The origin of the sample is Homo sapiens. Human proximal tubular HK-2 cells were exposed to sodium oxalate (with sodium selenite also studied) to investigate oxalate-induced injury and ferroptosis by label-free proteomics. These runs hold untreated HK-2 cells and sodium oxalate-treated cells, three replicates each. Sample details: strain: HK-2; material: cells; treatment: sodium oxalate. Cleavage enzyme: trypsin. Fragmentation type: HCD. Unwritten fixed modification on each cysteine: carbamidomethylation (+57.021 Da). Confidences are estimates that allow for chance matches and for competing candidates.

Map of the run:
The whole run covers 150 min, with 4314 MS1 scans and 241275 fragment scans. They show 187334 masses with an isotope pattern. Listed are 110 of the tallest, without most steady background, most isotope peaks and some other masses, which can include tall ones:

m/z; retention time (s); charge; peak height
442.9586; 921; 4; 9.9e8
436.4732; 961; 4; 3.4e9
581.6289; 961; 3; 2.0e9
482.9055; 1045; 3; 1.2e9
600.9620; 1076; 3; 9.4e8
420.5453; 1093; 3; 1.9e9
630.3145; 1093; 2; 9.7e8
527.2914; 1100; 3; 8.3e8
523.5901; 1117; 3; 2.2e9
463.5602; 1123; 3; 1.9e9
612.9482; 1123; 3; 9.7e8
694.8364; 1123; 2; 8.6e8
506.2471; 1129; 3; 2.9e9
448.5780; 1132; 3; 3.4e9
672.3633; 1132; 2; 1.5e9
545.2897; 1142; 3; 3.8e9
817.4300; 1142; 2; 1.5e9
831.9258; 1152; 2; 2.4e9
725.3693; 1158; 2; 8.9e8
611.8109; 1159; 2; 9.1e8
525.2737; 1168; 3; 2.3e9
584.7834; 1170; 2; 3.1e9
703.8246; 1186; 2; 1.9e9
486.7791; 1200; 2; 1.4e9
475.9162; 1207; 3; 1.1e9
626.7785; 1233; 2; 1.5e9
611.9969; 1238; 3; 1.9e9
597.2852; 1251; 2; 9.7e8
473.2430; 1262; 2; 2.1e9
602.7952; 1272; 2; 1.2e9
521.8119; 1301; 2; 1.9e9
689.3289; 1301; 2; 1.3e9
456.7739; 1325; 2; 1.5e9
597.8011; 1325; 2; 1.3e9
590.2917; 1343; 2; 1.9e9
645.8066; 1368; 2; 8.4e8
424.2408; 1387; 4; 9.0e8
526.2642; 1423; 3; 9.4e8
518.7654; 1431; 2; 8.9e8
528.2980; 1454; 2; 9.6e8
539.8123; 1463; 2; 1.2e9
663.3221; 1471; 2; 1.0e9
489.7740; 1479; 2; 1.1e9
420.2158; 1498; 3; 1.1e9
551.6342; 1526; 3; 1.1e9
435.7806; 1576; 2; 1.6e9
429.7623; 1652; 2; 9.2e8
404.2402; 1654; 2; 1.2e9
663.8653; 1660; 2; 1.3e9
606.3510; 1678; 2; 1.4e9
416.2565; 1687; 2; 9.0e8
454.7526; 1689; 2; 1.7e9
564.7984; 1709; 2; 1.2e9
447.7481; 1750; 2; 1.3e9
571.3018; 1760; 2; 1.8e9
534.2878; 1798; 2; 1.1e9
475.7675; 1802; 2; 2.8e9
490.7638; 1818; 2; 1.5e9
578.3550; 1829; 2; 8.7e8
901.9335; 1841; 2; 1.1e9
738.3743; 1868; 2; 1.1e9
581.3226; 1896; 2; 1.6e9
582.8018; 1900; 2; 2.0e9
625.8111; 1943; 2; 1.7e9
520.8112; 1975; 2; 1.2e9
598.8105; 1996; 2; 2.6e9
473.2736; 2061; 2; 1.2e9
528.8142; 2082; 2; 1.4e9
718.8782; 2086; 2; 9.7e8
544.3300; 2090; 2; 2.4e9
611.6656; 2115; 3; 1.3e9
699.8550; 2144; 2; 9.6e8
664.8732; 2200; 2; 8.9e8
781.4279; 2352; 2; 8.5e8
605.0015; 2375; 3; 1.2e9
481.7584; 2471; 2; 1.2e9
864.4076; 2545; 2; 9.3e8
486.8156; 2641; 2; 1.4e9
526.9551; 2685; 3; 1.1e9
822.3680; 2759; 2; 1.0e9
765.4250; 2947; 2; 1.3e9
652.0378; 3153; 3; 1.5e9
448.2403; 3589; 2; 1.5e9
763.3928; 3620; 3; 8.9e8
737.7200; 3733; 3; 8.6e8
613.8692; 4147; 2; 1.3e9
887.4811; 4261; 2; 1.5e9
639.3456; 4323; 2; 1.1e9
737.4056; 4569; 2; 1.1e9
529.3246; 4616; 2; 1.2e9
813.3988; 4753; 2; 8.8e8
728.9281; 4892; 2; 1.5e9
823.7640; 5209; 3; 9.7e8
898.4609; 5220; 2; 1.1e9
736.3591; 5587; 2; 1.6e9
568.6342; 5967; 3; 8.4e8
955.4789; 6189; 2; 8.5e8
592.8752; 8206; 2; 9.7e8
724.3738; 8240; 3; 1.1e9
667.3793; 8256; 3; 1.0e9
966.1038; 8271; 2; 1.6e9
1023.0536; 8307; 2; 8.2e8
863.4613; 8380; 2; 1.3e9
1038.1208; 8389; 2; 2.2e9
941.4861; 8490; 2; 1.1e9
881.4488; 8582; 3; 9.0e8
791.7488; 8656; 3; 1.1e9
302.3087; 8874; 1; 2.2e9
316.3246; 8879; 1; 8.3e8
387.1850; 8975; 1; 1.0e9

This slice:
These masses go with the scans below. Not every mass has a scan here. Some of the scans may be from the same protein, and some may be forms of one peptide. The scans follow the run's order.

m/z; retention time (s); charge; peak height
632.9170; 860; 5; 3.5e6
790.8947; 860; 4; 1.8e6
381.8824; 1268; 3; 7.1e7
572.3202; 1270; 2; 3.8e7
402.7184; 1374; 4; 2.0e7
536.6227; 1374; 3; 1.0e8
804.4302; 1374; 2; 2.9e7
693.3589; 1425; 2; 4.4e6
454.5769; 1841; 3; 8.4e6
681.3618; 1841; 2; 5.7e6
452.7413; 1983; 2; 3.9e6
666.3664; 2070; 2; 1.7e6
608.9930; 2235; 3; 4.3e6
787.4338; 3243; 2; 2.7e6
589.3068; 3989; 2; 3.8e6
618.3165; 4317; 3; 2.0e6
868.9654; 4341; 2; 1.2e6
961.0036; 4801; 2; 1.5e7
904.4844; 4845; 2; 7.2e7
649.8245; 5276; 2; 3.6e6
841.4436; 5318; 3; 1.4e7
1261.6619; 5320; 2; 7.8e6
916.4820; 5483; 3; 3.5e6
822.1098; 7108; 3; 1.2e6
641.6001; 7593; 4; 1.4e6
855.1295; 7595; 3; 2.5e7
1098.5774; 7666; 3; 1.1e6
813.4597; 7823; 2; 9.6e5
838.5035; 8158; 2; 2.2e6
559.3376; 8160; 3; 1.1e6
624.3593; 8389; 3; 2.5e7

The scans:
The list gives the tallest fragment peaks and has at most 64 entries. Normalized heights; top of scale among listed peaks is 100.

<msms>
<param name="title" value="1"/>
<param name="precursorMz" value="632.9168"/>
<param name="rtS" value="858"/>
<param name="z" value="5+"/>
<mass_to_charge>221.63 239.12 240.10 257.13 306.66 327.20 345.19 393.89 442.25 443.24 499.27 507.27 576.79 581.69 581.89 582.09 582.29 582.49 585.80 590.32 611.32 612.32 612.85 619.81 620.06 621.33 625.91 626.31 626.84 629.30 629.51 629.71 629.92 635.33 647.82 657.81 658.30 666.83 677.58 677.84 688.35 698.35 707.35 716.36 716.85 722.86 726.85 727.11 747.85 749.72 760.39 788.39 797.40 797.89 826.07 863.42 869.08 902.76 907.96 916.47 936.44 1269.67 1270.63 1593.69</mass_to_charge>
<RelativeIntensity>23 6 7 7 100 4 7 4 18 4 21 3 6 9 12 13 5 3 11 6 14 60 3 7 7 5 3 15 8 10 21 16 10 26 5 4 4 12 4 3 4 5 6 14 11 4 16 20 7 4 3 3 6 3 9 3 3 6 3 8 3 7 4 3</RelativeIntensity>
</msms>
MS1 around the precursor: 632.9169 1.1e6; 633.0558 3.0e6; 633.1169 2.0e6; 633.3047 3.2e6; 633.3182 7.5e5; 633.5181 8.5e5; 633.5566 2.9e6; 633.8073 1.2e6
Matched peaks: {"629.51": "prec-17^5", "629.71": "prec-17^5 13C", "611.32": "y17^3", "582.09": "y28^5 13C2", "581.89": "y28^5 13C", "629.92": "prec-17^5 13C2", "629.30": "prec-18^5", "826.07": "y24^3", "581.69": "y28^5", "916.47": "y17^2", "257.13": "b2", "240.10": "b2-17", "902.76": "y26^3", "239.12": "b2-18", "590.32": "y10^2", "582.29": "y28^5 13C3", "647.82": "y11^2", "393.89": "y10^3", "749.72": "y21^3", "327.20": "y5^2", "936.44": "y27^3", "869.08": "b26^3", "760.39": "y14^2", "907.96": "y17-17^2", "507.27": "y14^3"}
Proposed peptides: {"QQPTTEGGDGETKPSQGPADGSRPEPQRPR": 0.90}
Protein: Y-box-binding protein 2 (YBX2, Q9Y2T7)

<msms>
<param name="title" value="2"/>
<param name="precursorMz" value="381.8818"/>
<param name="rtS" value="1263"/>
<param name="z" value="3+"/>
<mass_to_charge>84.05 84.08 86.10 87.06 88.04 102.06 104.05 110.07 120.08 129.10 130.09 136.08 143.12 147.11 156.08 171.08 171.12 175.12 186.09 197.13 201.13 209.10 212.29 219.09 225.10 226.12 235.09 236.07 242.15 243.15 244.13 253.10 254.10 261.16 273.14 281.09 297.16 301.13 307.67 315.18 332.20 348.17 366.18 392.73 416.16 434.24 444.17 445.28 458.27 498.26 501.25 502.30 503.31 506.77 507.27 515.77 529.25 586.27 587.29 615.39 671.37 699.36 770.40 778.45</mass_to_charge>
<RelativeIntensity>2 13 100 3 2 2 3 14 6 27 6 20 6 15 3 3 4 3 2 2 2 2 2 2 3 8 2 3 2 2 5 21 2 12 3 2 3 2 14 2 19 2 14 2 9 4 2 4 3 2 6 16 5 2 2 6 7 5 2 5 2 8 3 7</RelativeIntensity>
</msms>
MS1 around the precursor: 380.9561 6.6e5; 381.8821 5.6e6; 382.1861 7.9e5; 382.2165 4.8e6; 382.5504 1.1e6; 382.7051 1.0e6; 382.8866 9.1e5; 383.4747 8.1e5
Matched peaks: {"86.10": "Imm-L/I", "129.10": "y1-18", "253.10": "internal DH", "136.08": "Imm-Y", "332.20": "y3", "502.30": "y5", "147.11": "y1", "110.07": "Imm-H", "366.18": "b3", "84.08": "Imm-K-17", "261.16": "y2", "416.16": "internal DHY", "699.36": "b6", "778.45": "y7", "529.25": "b4", "515.77": "y9^2", "501.25": "a4", "130.09": "y1-17", "143.12": "internal LG-28", "615.39": "y6", "244.13": "y2-17", "171.12": "internal LG", "445.28": "y4", "225.10": "internal DH-28", "87.06": "Imm-N", "507.27": "y9-18^2 13C", "186.09": "internal AN", "506.77": "y9-18^2", "88.04": "Imm-D", "348.17": "b3-18", "242.15": "internal GLA", "201.13": "a2", "243.15": "y2-18", "301.13": "internal HY"}
Proposed peptides: {"IDHYLGLANK": 0.99}
Protein: Reticulon-4 (RTN4, Q9NQC3)

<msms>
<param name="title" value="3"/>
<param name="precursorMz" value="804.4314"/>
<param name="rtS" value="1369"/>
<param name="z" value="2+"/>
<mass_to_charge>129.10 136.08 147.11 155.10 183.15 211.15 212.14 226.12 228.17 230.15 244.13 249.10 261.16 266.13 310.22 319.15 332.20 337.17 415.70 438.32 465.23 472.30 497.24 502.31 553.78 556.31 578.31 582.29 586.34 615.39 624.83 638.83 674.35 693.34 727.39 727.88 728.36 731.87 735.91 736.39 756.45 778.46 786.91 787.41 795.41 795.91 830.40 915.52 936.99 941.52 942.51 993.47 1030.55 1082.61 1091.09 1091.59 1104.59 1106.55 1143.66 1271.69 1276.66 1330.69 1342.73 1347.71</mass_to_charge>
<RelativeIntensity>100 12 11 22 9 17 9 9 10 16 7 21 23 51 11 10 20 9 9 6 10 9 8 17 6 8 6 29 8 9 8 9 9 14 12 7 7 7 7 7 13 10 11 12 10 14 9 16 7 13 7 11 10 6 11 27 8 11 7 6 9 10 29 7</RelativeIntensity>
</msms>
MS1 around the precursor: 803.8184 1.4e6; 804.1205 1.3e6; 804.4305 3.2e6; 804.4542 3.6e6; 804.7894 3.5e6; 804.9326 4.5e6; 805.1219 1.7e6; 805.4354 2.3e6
Compared with scan 2, this peptide measures about 464.22 Da heavier. Recurring here: that scan's y1, y2, y3, y5, y6 and y7. Shifted by that mass: scan 2's b3 to 830.40 (b7 here), b4 to 993.47 (b8 here).
Matched peaks: {"129.10": "y1-18", "266.13": "b2", "582.29": "b10^2", "1342.73": "y12", "261.16": "y2", "249.10": "b2-17", "332.20": "y3", "502.31": "y5", "915.52": "y8", "795.91": "prec-17^2", "693.34": "b6", "727.39": "y13-17^2", "136.08": "Imm-Y", "1106.55": "b9", "993.47": "b8", "147.11": "y1", "778.46": "y7", "465.23": "b4", "1030.55": "y9", "319.15": "b3-18", "830.40": "b7", "615.39": "y6", "638.83": "b11^2", "415.70": "b7^2", "1276.66": "b11", "674.35": "b12^2", "337.17": "b3", "497.24": "b8^2", "1347.71": "b12", "244.13": "y2-17", "578.31": "b5", "553.78": "b9^2", "1271.69": "y11"}
Proposed peptides: {"HQAQIDHYLGLANK": 0.99}
Protein: Reticulon-4 (RTN4, Q9NQC3)
Likely interfering peptide: TKPIVKPQTSPEYGQGINPISR [z=3] - b2 230.15, y4 472.30, y5 586.34, y7 756.45, y9 941.52, y10 1104.59, y12 1330.69

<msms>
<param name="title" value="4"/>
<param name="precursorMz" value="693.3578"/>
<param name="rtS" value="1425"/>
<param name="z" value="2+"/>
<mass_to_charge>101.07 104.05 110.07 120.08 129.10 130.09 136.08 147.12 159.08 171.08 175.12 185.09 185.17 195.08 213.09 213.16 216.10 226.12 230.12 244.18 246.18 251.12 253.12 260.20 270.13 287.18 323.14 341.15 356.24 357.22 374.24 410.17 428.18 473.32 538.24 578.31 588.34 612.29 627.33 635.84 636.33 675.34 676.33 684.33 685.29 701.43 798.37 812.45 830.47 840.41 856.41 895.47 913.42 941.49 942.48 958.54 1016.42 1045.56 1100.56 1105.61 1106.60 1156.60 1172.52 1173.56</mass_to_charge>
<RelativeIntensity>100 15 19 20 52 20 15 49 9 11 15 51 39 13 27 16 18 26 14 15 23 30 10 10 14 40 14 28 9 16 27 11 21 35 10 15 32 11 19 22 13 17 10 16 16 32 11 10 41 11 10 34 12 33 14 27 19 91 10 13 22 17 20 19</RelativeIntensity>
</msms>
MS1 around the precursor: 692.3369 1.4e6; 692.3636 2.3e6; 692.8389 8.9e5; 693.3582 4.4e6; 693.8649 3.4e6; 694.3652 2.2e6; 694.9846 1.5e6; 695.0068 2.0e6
Matched peaks: {"101.07": "Imm-Q", "1045.56": "y9", "129.10": "y1-18", "185.09": "a2", "147.12": "y1", "830.47": "y7", "473.32": "y4", "701.43": "y6", "588.34": "y5", "341.15": "b3", "958.54": "y8", "213.09": "b2", "374.24": "y3", "226.12": "internal PQ", "246.18": "y2", "635.84": "y11^2", "428.18": "b4", "130.09": "y1-17", "627.33": "y11-17^2", "216.10": "internal QS", "1156.60": "y10-17", "685.29": "b6", "357.22": "y3-17", "578.31": "y10-18^2", "323.14": "b3-18", "195.08": "b2-18", "410.17": "b4-18", "798.37": "b7", "356.24": "y3-18"}
Proposed peptides: {"DPQSQELDVQVK": 0.99}
Protein: Extended synaptotagmin-1 (ESYT1, Q9BSJ8)

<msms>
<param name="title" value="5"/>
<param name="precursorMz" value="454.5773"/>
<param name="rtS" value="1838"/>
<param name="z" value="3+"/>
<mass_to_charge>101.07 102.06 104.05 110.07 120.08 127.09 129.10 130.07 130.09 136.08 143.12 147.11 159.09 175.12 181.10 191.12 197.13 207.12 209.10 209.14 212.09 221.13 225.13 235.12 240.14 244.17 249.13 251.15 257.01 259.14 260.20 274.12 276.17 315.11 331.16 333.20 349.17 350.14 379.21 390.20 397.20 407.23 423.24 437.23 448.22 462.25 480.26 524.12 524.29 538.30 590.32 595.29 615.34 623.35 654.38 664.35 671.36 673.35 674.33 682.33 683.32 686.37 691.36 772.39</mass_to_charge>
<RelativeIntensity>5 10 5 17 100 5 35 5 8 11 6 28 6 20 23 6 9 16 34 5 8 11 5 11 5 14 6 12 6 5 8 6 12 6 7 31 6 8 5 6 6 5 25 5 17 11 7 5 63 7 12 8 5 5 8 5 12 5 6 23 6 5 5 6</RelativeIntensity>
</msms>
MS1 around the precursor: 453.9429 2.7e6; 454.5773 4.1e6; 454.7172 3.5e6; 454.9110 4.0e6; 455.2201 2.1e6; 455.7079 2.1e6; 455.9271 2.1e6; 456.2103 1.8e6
Matched peaks: {"120.08": "Imm-F", "524.29": "y4", "423.24": "y3", "175.12": "y1", "110.07": "Imm-H", "671.36": "y5", "590.32": "b5", "276.17": "y2", "462.25": "b4", "331.16": "b3-18", "480.26": "internal HLQT", "674.33": "b6-17", "349.17": "b3", "691.36": "b6", "673.35": "b6-18", "101.07": "Imm-Q", "259.14": "y2-17"}
Proposed peptides: {"NPHLQTFTFTR": 0.99}
Protein: Extended synaptotagmin-1 (ESYT1, Q9BSJ8)

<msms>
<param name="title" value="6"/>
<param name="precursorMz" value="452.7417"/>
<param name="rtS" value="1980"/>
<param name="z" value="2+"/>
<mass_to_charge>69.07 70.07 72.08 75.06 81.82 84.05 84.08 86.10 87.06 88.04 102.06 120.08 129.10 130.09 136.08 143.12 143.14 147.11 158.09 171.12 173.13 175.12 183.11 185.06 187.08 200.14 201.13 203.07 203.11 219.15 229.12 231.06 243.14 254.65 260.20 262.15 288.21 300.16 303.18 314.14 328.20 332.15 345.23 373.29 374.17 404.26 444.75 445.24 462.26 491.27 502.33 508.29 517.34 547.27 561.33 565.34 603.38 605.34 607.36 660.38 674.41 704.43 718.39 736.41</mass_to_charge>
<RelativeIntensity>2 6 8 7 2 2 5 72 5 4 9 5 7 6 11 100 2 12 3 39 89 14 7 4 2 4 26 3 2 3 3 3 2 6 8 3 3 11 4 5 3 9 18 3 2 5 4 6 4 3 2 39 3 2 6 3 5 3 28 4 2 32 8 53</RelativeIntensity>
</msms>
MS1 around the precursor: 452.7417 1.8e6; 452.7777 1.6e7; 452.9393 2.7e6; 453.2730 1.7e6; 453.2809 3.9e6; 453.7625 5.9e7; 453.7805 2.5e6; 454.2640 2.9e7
Matched peaks: {"86.10": "Imm-L/I", "147.11": "y1", "260.20": "y2", "72.08": "Imm-V", "129.10": "y1-18", "445.24": "y4-17", "130.09": "y1-17", "561.33": "y5", "84.08": "Imm-K-17", "88.04": "a1", "462.26": "y4", "203.07": "a2", "231.06": "b2", "674.41": "y6"}
Proposed peptides: {"DDLVDSLK": 0.70}
Protein: Reticulon-4 (RTN4, Q9NQC3), if the peptide is right

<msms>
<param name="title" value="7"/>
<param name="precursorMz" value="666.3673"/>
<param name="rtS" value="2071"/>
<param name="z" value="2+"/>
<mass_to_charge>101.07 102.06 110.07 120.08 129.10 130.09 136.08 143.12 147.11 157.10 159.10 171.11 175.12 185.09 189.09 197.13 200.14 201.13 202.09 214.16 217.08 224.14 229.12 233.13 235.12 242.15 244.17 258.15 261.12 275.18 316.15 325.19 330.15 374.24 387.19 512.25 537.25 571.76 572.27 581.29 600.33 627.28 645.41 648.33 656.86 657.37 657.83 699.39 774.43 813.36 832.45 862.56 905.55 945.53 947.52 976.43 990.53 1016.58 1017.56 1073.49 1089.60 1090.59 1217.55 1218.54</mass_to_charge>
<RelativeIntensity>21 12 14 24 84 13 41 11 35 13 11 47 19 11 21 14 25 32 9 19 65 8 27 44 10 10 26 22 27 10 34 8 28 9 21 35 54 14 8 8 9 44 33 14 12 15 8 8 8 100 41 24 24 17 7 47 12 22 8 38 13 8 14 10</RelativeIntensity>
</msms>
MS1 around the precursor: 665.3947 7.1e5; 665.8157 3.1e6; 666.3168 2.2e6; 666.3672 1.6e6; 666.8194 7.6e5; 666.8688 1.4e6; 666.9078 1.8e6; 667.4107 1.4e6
Matched peaks: {"129.10": "y1-18", "217.08": "b2", "832.45": "y7", "147.11": "y1", "316.15": "b3", "1016.58": "y9", "258.15": "y2-17", "387.19": "b4", "189.09": "a2", "101.07": "Imm-Q", "945.53": "y8", "130.09": "y1-17", "102.06": "Imm-E", "275.18": "y2", "374.24": "y3"}
Proposed peptides: {"SEVAISEELVQK": 0.99}
Protein: Reticulon-4 (RTN4, Q9NQC3)

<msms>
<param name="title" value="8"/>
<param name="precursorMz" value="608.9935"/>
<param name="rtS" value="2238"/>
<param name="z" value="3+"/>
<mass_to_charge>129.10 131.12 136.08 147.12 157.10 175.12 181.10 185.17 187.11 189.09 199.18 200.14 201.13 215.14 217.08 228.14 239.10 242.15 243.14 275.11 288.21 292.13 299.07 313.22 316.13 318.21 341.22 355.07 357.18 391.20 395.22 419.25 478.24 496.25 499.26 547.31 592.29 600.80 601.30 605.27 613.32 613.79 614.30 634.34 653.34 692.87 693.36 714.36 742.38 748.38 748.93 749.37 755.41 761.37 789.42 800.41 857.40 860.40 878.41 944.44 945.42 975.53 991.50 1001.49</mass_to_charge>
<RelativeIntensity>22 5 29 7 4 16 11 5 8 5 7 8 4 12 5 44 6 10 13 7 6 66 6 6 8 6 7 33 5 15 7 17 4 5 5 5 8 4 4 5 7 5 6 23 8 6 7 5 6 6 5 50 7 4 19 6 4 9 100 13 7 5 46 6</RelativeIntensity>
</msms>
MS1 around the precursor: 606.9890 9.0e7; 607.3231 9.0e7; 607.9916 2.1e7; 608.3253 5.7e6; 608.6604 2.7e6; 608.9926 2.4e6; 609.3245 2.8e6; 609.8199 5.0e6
Matched peaks: {"129.10": "a2", "419.25": "y3", "175.12": "y1", "944.44": "y8", "613.32": "y5", "742.38": "y6", "614.30": "y10-17^2 13C", "613.79": "y10-17^2", "714.36": "y12^2", "857.40": "y7", "157.10": "b2"}
Proposed peptides: {"GVIQAIQK[Carbamyl]SDEGHPFR": 0.35}
Protein: Reticulon-4 (RTN4, Q9NQC3), if the peptide is right

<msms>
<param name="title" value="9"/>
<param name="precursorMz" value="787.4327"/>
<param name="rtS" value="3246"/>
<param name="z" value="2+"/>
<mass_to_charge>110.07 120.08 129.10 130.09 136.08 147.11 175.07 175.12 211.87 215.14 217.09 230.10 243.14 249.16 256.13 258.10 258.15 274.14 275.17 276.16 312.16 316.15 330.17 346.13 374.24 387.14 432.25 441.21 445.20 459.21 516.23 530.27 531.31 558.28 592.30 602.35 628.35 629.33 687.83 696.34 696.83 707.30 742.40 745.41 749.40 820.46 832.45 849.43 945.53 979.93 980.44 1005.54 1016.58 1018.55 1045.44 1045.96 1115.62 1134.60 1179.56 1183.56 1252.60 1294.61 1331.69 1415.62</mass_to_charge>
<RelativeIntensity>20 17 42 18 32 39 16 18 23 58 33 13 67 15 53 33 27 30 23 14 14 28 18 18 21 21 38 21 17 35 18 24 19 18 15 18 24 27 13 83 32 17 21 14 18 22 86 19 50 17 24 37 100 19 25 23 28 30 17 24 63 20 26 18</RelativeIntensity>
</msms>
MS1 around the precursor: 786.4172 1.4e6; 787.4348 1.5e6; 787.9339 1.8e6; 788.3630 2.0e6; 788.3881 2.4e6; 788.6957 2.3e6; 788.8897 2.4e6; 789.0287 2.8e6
Against scan 7, the neutral mass is about 242.13 Da heavier. Shared peaks include scan 7's y1, y2, y3, y7, y8 and y9. Moved by the same mass: scan 7's b2 to 459.21 (b4 here), b3 to 558.28 (b5 here).
Matched peaks: {"1016.58": "y9", "832.45": "y7", "243.14": "b2", "215.14": "a2", "945.53": "y8", "129.10": "y1-18", "147.11": "y1", "459.21": "b4", "316.15": "internal SEV", "1115.62": "y10", "258.15": "y2-17", "1331.69": "y12", "275.17": "y2", "374.24": "y3", "742.40": "b7", "441.21": "b4-18", "130.09": "y1-17", "346.13": "internal ESE", "558.28": "b5", "330.17": "b3", "445.20": "internal ESEV", "312.16": "b3-18", "745.41": "y6"}
Proposed peptides: {"LESEVAISEELVQK": 0.99}
Protein: Reticulon-4 (RTN4, Q9NQC3)

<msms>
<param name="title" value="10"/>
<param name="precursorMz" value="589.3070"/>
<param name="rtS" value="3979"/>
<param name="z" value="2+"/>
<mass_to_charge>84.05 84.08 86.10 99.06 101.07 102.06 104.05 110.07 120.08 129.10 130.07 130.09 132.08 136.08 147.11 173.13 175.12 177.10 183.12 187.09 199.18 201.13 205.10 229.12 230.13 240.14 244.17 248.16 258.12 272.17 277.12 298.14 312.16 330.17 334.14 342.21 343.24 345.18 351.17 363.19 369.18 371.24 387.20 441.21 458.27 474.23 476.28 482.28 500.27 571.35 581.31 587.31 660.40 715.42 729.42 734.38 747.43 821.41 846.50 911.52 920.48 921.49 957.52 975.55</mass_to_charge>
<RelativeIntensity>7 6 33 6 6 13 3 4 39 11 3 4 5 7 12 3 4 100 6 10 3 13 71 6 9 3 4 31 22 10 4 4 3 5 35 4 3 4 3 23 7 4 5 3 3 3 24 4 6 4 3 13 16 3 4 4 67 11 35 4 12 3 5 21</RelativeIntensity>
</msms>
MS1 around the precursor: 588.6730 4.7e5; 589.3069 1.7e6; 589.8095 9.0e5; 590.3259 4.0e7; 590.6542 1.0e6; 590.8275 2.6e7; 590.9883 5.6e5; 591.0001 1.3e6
Matched peaks: {"120.08": "Imm-F", "258.12": "b2", "102.06": "Imm-E", "587.31": "y5", "147.11": "y1", "920.48": "y8", "821.41": "y7", "129.10": "y1-18", "230.13": "a2", "84.05": "Imm-E-18", "84.08": "Imm-K-17", "130.09": "y1-17", "734.38": "y6"}
Proposed peptides: {"AWVSFPDVEK": 0.80}
Protein: Extended synaptotagmin-1 (ESYT1, Q9BSJ8), if the peptide is right

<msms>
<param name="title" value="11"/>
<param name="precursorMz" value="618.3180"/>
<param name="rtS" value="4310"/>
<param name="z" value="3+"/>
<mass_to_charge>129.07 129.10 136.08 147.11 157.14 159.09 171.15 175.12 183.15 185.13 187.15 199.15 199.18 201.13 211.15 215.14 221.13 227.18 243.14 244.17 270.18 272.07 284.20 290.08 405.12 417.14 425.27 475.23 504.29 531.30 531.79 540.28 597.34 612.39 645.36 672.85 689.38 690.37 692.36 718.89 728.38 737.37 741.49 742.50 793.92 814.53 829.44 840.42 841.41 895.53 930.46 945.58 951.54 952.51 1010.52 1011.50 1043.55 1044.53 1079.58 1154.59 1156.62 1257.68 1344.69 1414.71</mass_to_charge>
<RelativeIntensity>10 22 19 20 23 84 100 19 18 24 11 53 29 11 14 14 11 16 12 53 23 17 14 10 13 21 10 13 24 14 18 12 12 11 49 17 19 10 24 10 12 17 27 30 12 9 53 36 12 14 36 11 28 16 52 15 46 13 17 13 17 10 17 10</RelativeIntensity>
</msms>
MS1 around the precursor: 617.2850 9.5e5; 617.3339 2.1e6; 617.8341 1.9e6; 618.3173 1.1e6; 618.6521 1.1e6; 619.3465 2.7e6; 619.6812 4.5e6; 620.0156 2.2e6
Matched peaks: {"159.09": "Imm-W", "645.36": "y12^2", "417.14": "b3", "175.12": "y1", "531.79": "y10-17^2", "1079.58": "y10", "718.89": "y13^2", "425.27": "y3"}
Proposed peptides: {"DDWFPLQGGQGQVHLR": 0.55}
Protein: Extended synaptotagmin-1 (ESYT1, Q9BSJ8), if the peptide is right

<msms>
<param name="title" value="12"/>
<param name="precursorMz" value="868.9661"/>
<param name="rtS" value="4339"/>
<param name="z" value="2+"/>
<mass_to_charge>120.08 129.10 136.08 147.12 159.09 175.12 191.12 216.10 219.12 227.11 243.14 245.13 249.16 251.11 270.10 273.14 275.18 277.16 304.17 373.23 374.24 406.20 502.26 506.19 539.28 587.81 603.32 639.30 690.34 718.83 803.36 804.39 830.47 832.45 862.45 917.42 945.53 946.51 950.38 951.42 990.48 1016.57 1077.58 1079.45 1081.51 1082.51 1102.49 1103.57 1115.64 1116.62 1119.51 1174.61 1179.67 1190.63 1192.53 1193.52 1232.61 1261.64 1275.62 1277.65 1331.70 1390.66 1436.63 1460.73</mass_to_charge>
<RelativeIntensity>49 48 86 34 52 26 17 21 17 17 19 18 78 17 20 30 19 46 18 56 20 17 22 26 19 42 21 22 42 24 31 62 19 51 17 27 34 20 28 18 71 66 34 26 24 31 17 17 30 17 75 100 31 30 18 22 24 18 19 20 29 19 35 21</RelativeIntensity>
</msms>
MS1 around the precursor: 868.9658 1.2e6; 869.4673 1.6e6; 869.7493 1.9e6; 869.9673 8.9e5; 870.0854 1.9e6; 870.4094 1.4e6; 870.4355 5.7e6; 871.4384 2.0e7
Relative to scan 9, this peptide measures about 163.07 Da heavier. Recurring here: that scan's y1, y2, y3, y7, y8, y9, y10 and y12. Moved by the same mass: that scan's b2 to 406.20 (b3 here).
Matched peaks: {"136.08": "Imm-Y", "249.16": "a2", "1016.57": "y9", "832.45": "y7", "129.10": "y1-18", "277.16": "b2", "945.53": "y8", "147.12": "y1", "1115.64": "y10", "1331.70": "y12", "1460.73": "y13", "374.24": "y3", "275.18": "y2", "406.20": "b3"}
Proposed peptides: {"YLESEVAISEELVQK": 0.99}
Protein: Reticulon-4 (RTN4, Q9NQC3)

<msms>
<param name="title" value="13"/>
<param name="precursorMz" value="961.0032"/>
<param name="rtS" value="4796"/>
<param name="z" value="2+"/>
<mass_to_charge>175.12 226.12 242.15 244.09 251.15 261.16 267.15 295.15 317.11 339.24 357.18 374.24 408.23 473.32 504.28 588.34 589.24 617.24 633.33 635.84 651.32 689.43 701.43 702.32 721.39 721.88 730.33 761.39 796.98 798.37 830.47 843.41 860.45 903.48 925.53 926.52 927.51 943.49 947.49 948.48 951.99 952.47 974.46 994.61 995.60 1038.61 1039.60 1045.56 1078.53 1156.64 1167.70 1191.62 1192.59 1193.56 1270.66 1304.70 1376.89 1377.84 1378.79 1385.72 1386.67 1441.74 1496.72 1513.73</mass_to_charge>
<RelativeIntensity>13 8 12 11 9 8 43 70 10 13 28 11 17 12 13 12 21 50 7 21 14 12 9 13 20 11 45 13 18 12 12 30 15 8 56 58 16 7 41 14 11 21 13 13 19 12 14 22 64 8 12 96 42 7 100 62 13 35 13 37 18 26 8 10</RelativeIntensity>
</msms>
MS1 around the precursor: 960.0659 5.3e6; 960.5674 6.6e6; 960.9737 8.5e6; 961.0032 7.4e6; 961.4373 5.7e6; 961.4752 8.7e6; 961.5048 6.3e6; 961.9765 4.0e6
Relative to scan 4, this peptide measures about 535.29 Da heavier. Shared peaks include scan 4's y3, y4, y5, y6, y7, y9 and y11^2.
Matched peaks: {"1270.66": "y11", "295.15": "b2", "267.15": "a2", "1385.72": "y12", "357.18": "internal LQD", "1045.56": "y9", "635.84": "y11^2", "408.23": "b3", "651.32": "b5", "830.47": "y7", "473.32": "y4", "588.34": "y5", "374.24": "y3", "951.99": "prec-18^2", "701.43": "y6", "1496.72": "y13-17"}
Proposed peptides: {"FFLQDPQSQELDVQVK": 0.99}
Protein: Extended synaptotagmin-1 (ESYT1, Q9BSJ8)

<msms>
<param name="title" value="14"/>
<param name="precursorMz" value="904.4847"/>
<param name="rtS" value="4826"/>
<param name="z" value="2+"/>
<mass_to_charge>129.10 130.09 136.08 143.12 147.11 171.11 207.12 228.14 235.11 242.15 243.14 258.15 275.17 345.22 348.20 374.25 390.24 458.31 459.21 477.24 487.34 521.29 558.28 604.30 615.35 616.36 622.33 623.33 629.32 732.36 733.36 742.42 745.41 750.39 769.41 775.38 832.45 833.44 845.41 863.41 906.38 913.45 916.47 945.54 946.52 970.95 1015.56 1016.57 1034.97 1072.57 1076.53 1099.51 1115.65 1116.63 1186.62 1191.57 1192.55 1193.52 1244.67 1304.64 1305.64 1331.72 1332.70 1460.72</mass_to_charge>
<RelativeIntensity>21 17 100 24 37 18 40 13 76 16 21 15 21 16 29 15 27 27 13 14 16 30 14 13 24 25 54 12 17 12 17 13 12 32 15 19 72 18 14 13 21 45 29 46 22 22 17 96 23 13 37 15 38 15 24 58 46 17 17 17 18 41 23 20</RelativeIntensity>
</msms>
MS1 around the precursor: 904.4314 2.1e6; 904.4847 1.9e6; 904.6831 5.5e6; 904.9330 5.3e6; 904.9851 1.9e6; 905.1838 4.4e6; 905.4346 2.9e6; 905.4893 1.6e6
Relative to scan 12, this peptide measures about 71.04 Da heavier. Recurring here: that scan's y1, y2, y3, y7, y8, y9, y10 and y12. Moved by the same mass: that scan's b2 to 348.20 (b3 here), b3 to 477.24 (b4 here).
Matched peaks: {"136.08": "Imm-Y", "1016.57": "y9", "235.11": "b2", "832.45": "y7", "945.54": "y8", "1331.72": "y12", "207.12": "a2", "1115.65": "y10", "147.11": "y1", "348.20": "b3", "616.36": "y5", "143.12": "internal VA-28", "275.17": "y2", "129.10": "y1-18", "171.11": "internal VA", "1244.67": "y11", "130.09": "y1-17", "374.25": "y3", "258.15": "y2-17", "845.41": "b8-18", "477.24": "b4", "228.14": "internal VQ", "863.41": "b8", "459.21": "internal LESE", "745.41": "y6"}
Proposed peptides: {"AYLESEVAISEELVQK": 0.99}
Protein: Reticulon-4 (RTN4, Q9NQC3)

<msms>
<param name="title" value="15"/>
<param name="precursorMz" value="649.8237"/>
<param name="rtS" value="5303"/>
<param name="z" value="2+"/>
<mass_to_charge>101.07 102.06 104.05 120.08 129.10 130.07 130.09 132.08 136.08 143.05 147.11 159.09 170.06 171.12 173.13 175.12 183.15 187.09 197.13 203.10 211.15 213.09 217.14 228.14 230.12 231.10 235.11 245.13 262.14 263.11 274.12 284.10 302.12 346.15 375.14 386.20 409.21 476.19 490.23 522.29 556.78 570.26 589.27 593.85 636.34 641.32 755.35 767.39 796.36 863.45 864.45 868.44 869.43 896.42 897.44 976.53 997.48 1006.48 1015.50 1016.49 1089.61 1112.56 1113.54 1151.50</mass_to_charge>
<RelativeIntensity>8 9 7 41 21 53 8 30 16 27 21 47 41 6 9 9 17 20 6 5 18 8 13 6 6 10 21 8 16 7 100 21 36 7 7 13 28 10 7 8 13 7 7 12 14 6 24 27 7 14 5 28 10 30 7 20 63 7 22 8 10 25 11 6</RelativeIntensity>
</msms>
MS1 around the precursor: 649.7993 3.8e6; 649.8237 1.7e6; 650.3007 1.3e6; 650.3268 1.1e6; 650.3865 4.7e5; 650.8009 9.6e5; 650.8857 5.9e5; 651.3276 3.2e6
Matched peaks: {"997.48": "y8-18", "159.09": "Imm-W", "120.08": "Imm-F", "868.44": "y7", "1112.56": "y9", "755.35": "y6", "1015.50": "y8", "129.10": "y1-18", "147.11": "y1", "136.08": "Imm-Y", "556.78": "y9^2", "102.06": "Imm-E", "130.09": "y1-17", "101.07": "Imm-Q", "570.26": "y4", "104.05": "Imm-M", "641.32": "prec-17^2"}
Proposed peptides: {"WPFLGQYMEK": 0.99}
Protein: Extended synaptotagmin-1 (ESYT1, Q9BSJ8)

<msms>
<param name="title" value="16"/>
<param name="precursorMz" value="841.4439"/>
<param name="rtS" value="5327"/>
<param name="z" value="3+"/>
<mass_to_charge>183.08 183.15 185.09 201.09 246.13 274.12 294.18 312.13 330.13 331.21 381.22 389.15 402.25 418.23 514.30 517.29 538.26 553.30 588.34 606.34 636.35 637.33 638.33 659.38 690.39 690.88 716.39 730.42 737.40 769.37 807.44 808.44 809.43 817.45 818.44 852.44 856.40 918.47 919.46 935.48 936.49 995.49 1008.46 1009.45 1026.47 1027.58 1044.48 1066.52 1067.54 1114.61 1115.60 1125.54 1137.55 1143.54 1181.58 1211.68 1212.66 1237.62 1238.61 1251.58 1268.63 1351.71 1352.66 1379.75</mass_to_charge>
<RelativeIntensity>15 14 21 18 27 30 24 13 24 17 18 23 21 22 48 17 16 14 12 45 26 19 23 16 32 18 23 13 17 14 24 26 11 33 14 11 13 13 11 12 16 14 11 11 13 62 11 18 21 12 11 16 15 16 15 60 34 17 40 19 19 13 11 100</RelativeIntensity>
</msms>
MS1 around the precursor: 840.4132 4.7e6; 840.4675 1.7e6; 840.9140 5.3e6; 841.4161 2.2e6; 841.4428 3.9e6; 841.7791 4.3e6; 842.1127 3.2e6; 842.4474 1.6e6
Matched peaks: {"1379.75": "y15", "1027.58": "y11", "1211.68": "y13", "514.30": "y11^2", "606.34": "y13^2", "817.45": "y9", "690.39": "y15^2", "274.12": "b2", "246.13": "a2", "389.15": "b3", "418.23": "y4", "185.09": "internal PS", "381.22": "internal PSPV", "659.38": "y7", "1143.54": "b11", "1125.54": "b11-18", "769.37": "b7", "553.30": "internal PSPLSA", "730.42": "y8", "856.40": "b8", "1026.47": "b10-18", "1114.61": "y12", "588.34": "y6", "1044.48": "b10"}
Proposed peptides: {"SWDPSPVSSTVPAPSPLSAAAVSPSK": 0.99}
Protein: Reticulon-4 (RTN4, Q9NQC3)

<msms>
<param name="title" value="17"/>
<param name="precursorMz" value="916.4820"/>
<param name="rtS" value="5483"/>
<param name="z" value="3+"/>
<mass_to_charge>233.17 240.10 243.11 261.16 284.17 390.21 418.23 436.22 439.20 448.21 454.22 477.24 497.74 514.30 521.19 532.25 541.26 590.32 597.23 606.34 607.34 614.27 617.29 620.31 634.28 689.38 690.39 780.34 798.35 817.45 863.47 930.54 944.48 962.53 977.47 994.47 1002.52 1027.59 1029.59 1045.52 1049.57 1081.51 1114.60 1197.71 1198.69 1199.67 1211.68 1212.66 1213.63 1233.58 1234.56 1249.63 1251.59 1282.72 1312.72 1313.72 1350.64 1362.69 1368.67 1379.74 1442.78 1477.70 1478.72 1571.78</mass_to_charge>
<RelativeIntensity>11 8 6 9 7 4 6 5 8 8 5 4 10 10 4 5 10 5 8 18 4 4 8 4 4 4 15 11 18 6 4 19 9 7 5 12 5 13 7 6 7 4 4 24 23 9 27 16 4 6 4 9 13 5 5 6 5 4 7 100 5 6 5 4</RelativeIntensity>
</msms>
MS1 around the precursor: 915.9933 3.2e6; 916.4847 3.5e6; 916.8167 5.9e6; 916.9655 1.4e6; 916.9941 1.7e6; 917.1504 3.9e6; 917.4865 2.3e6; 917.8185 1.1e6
Against scan 16, the neutral mass is about 225.11 Da heavier. The peaks in common include that scan's y4, y9, y11, y11^2, y12, y13, y13^2 and y15^2. Moved by the same mass: scan 16's b3 to 614.27 (b5 here), b7 to 994.47 (b9 here), b8 to 1081.51 (b10 here), b11 to 1368.67 (b13 here).
Matched peaks: {"1211.68": "y13", "930.54": "y10", "798.35": "b7", "606.34": "y13^2", "690.39": "y15^2", "1251.59": "b12-18", "1027.59": "y11", "994.47": "b9", "780.34": "b7-18", "514.30": "y11^2", "597.23": "b5-17", "1368.67": "b13", "817.45": "y9", "418.23": "y4", "1350.64": "b13-18", "1282.72": "y14", "1081.51": "b10", "614.27": "b5", "1114.60": "y12"}
Proposed peptides: {"QPSWDPSPVSSTVPAPSPLSAAAVSPSK": 0.85}
Protein: Reticulon-4 (RTN4, Q9NQC3)

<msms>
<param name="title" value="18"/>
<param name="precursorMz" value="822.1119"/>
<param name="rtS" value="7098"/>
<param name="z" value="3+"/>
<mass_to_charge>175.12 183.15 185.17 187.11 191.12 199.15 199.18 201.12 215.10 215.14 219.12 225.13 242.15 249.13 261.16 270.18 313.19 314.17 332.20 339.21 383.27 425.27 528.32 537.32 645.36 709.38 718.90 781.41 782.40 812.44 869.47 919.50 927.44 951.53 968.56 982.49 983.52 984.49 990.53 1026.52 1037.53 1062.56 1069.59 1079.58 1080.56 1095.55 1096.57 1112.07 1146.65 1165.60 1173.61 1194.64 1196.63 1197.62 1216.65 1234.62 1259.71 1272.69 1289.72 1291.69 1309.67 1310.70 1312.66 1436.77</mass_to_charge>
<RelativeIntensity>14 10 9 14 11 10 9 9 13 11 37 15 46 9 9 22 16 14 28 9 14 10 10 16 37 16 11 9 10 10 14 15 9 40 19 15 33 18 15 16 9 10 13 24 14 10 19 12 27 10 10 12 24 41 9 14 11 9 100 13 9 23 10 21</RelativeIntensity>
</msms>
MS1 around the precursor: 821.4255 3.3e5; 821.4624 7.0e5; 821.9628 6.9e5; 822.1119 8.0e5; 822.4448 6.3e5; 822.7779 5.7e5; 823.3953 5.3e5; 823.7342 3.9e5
Matched peaks: {"1289.72": "y12", "242.15": "b2", "951.53": "y9", "645.36": "y12^2", "983.52": "y17^2", "1079.58": "y10", "1436.77": "y13", "313.19": "b3", "225.13": "b2-17", "869.47": "y15^2", "175.12": "y1", "1112.07": "y20^2", "718.90": "y13^2", "425.27": "y3", "1062.56": "y10-17", "1272.69": "y12-17"}
Proposed peptides: {"LQASVLDDWFPLQGGQGQVHLR": 0.90}
Protein: Extended synaptotagmin-1 (ESYT1, Q9BSJ8)

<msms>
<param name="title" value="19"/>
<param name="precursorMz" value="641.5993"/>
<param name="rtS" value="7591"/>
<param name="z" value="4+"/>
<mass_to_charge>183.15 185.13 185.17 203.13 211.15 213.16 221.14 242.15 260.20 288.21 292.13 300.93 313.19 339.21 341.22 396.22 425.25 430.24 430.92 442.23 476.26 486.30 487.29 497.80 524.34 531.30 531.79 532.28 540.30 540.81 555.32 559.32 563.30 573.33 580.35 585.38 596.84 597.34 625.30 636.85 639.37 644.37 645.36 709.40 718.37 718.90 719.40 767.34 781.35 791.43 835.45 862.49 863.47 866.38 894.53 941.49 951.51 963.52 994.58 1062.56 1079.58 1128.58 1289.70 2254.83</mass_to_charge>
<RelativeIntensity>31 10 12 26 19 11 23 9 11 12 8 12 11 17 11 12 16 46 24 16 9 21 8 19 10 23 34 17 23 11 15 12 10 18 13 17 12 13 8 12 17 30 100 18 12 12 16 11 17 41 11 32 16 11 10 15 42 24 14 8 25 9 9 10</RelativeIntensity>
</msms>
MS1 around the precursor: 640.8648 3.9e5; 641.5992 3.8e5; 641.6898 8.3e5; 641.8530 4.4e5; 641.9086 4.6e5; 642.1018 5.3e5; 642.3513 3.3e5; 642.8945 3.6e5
Relative to scan 18, the neutral mass is about 99.05 Da heavier. Recurring here: that scan's y9, y10, y12, y12^2 and y13^2.
Matched peaks: {"645.36": "y12^2", "951.51": "y9", "531.79": "y10-17^2", "1079.58": "y10", "540.30": "y10^2", "709.40": "y6", "339.21": "internal PLQ", "425.25": "y3", "941.49": "b9", "597.34": "y11^2 13C", "580.35": "b6-18", "185.17": "a2", "288.21": "y2", "718.90": "y13^2", "636.85": "y12-17^2", "596.84": "y11^2", "313.19": "internal LQA", "213.16": "b2", "341.22": "b3", "524.34": "y4", "476.26": "y9^2", "1289.70": "y12", "1062.56": "y10-17"}
Proposed peptides: {"VLQASVLDDWFPLQGGQGQVHLR": 0.99}
Protein: Extended synaptotagmin-1 (ESYT1, Q9BSJ8)

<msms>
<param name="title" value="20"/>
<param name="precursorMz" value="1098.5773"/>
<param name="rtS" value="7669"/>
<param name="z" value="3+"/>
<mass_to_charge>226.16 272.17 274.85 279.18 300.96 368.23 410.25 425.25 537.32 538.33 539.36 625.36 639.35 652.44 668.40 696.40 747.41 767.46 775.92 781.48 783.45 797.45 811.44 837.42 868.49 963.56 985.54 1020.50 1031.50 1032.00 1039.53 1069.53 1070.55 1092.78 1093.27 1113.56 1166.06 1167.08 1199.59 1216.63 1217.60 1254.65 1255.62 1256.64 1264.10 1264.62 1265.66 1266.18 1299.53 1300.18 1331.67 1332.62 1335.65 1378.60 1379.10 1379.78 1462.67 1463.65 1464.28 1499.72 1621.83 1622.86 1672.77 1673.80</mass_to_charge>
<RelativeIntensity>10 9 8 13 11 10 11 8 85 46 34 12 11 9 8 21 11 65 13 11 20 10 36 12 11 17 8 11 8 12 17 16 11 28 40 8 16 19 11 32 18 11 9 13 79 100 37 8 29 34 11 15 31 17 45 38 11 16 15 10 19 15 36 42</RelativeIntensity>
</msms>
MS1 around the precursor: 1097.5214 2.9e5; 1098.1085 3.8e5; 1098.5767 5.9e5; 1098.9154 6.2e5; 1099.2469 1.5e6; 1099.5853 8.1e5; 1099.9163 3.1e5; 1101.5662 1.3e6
Matched peaks: no ion series assigned
Proposed peptides: no peptide assigned

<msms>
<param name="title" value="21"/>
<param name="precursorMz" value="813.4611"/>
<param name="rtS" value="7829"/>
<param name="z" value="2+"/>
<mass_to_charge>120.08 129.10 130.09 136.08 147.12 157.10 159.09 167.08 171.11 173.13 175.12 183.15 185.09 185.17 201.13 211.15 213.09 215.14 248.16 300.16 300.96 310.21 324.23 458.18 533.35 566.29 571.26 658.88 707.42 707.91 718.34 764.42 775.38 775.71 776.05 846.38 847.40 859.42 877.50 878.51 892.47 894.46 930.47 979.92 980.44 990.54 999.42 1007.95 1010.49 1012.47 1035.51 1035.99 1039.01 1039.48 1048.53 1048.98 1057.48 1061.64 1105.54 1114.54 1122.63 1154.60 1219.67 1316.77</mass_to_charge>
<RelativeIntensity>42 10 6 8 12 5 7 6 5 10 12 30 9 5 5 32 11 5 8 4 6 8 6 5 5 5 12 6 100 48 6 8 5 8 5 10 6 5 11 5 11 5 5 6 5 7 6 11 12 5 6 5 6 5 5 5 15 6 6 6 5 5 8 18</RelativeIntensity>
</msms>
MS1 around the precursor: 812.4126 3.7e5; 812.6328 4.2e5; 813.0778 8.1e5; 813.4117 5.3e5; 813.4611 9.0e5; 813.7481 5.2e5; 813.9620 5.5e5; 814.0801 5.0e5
Matched peaks: {"707.42": "y13^2", "1316.77": "y12", "175.12": "y1", "213.09": "b2", "877.50": "y7", "185.09": "a2", "764.42": "y6", "136.08": "Imm-Y", "1061.64": "y9", "658.88": "y12^2", "566.29": "y4"}
Proposed peptides: {"PDPPSAAILVVYLDR": 0.99}
Protein: Extended synaptotagmin-1 (ESYT1, Q9BSJ8)

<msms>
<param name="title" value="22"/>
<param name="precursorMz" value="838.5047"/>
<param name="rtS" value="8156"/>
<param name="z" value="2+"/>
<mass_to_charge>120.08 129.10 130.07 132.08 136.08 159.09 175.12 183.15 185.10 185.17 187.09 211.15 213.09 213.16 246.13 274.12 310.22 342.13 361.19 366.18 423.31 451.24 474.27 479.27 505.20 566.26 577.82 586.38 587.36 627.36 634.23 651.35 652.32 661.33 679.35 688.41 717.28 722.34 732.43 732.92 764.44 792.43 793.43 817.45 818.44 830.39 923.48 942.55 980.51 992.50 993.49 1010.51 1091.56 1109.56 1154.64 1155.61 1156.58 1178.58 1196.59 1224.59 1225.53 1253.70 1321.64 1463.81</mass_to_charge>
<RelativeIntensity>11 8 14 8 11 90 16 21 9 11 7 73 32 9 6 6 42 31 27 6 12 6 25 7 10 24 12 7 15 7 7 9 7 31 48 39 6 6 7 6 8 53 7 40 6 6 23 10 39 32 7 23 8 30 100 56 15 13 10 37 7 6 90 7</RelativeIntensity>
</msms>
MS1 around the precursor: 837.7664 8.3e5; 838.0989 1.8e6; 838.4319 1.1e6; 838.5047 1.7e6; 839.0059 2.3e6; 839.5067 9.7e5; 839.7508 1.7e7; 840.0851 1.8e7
Matched peaks: {"1154.64": "y10", "310.22": "b3", "175.12": "y1", "423.31": "b4", "577.82": "y10^2", "185.17": "a2", "942.55": "y8", "213.16": "b2", "627.36": "y11^2", "586.38": "y5", "732.43": "y13^2", "1253.70": "y11"}
Proposed peptides: {"LVPLVPDLQDVAQLR": 0.99}
Protein: Extended synaptotagmin-1 (ESYT1, Q9BSJ8)

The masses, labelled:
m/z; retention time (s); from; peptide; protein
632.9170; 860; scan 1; QQPTTEGGDGETKPSQGPADGSRPEPQRPR; YBX2
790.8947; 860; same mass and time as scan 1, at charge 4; QQPTTEGGDGETKPSQGPADGSRPEPQRPR; YBX2
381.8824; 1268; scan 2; IDHYLGLANK; RTN4
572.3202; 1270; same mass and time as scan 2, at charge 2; IDHYLGLANK; RTN4
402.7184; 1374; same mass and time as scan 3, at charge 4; HQAQIDHYLGLANK; RTN4
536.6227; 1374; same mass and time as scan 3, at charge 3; HQAQIDHYLGLANK; RTN4
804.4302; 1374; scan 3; HQAQIDHYLGLANK; RTN4
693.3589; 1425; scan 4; DPQSQELDVQVK; ESYT1
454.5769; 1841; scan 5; NPHLQTFTFTR; ESYT1
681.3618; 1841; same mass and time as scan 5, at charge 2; NPHLQTFTFTR; ESYT1
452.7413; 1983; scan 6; DDLVDSLK (uncertain); RTN4, if the peptide is right
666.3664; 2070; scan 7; SEVAISEELVQK; RTN4
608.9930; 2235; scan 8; GVIQAIQK[Carbamyl]SDEGHPFR (only a guess); RTN4, if the peptide is right
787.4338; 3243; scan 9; LESEVAISEELVQK; RTN4
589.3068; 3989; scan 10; AWVSFPDVEK (uncertain); ESYT1, if the peptide is right
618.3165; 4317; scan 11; DDWFPLQGGQGQVHLR (uncertain); ESYT1, if the peptide is right
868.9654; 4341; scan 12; YLESEVAISEELVQK; RTN4
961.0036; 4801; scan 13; FFLQDPQSQELDVQVK; ESYT1
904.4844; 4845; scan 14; AYLESEVAISEELVQK; RTN4
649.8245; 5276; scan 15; WPFLGQYMEK; ESYT1
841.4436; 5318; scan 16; SWDPSPVSSTVPAPSPLSAAAVSPSK; RTN4
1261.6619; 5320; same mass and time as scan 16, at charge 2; SWDPSPVSSTVPAPSPLSAAAVSPSK; RTN4
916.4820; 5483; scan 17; QPSWDPSPVSSTVPAPSPLSAAAVSPSK; RTN4
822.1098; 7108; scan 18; LQASVLDDWFPLQGGQGQVHLR; ESYT1
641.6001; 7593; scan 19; VLQASVLDDWFPLQGGQGQVHLR; ESYT1
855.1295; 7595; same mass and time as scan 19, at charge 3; VLQASVLDDWFPLQGGQGQVHLR; ESYT1
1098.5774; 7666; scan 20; unlabelled; -
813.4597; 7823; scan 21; PDPPSAAILVVYLDR; ESYT1
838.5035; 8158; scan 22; LVPLVPDLQDVAQLR; ESYT1
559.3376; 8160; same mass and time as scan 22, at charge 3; LVPLVPDLQDVAQLR; ESYT1
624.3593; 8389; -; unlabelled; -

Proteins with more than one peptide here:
- Scans 2, 3, 7, 9, 12, 14, 16 and 17: 8 peptides of Reticulon-4 (RTN4, Q9NQC3). These scans cover residues 105-132, 1075-1090 and 1158-1171 of its 1192 residues. Scans 6 and 8 may belong here too.
- Scans 4, 5, 13, 15, 18, 19, 21 and 22: 8 peptides of Extended synaptotagmin-1 (ESYT1, Q9BSJ8). These scans cover residues 150-159, 173-183, 309-323, 423-445, 472-486 and 531-546 of its 1104 residues. Scans 10 and 11 may belong here too.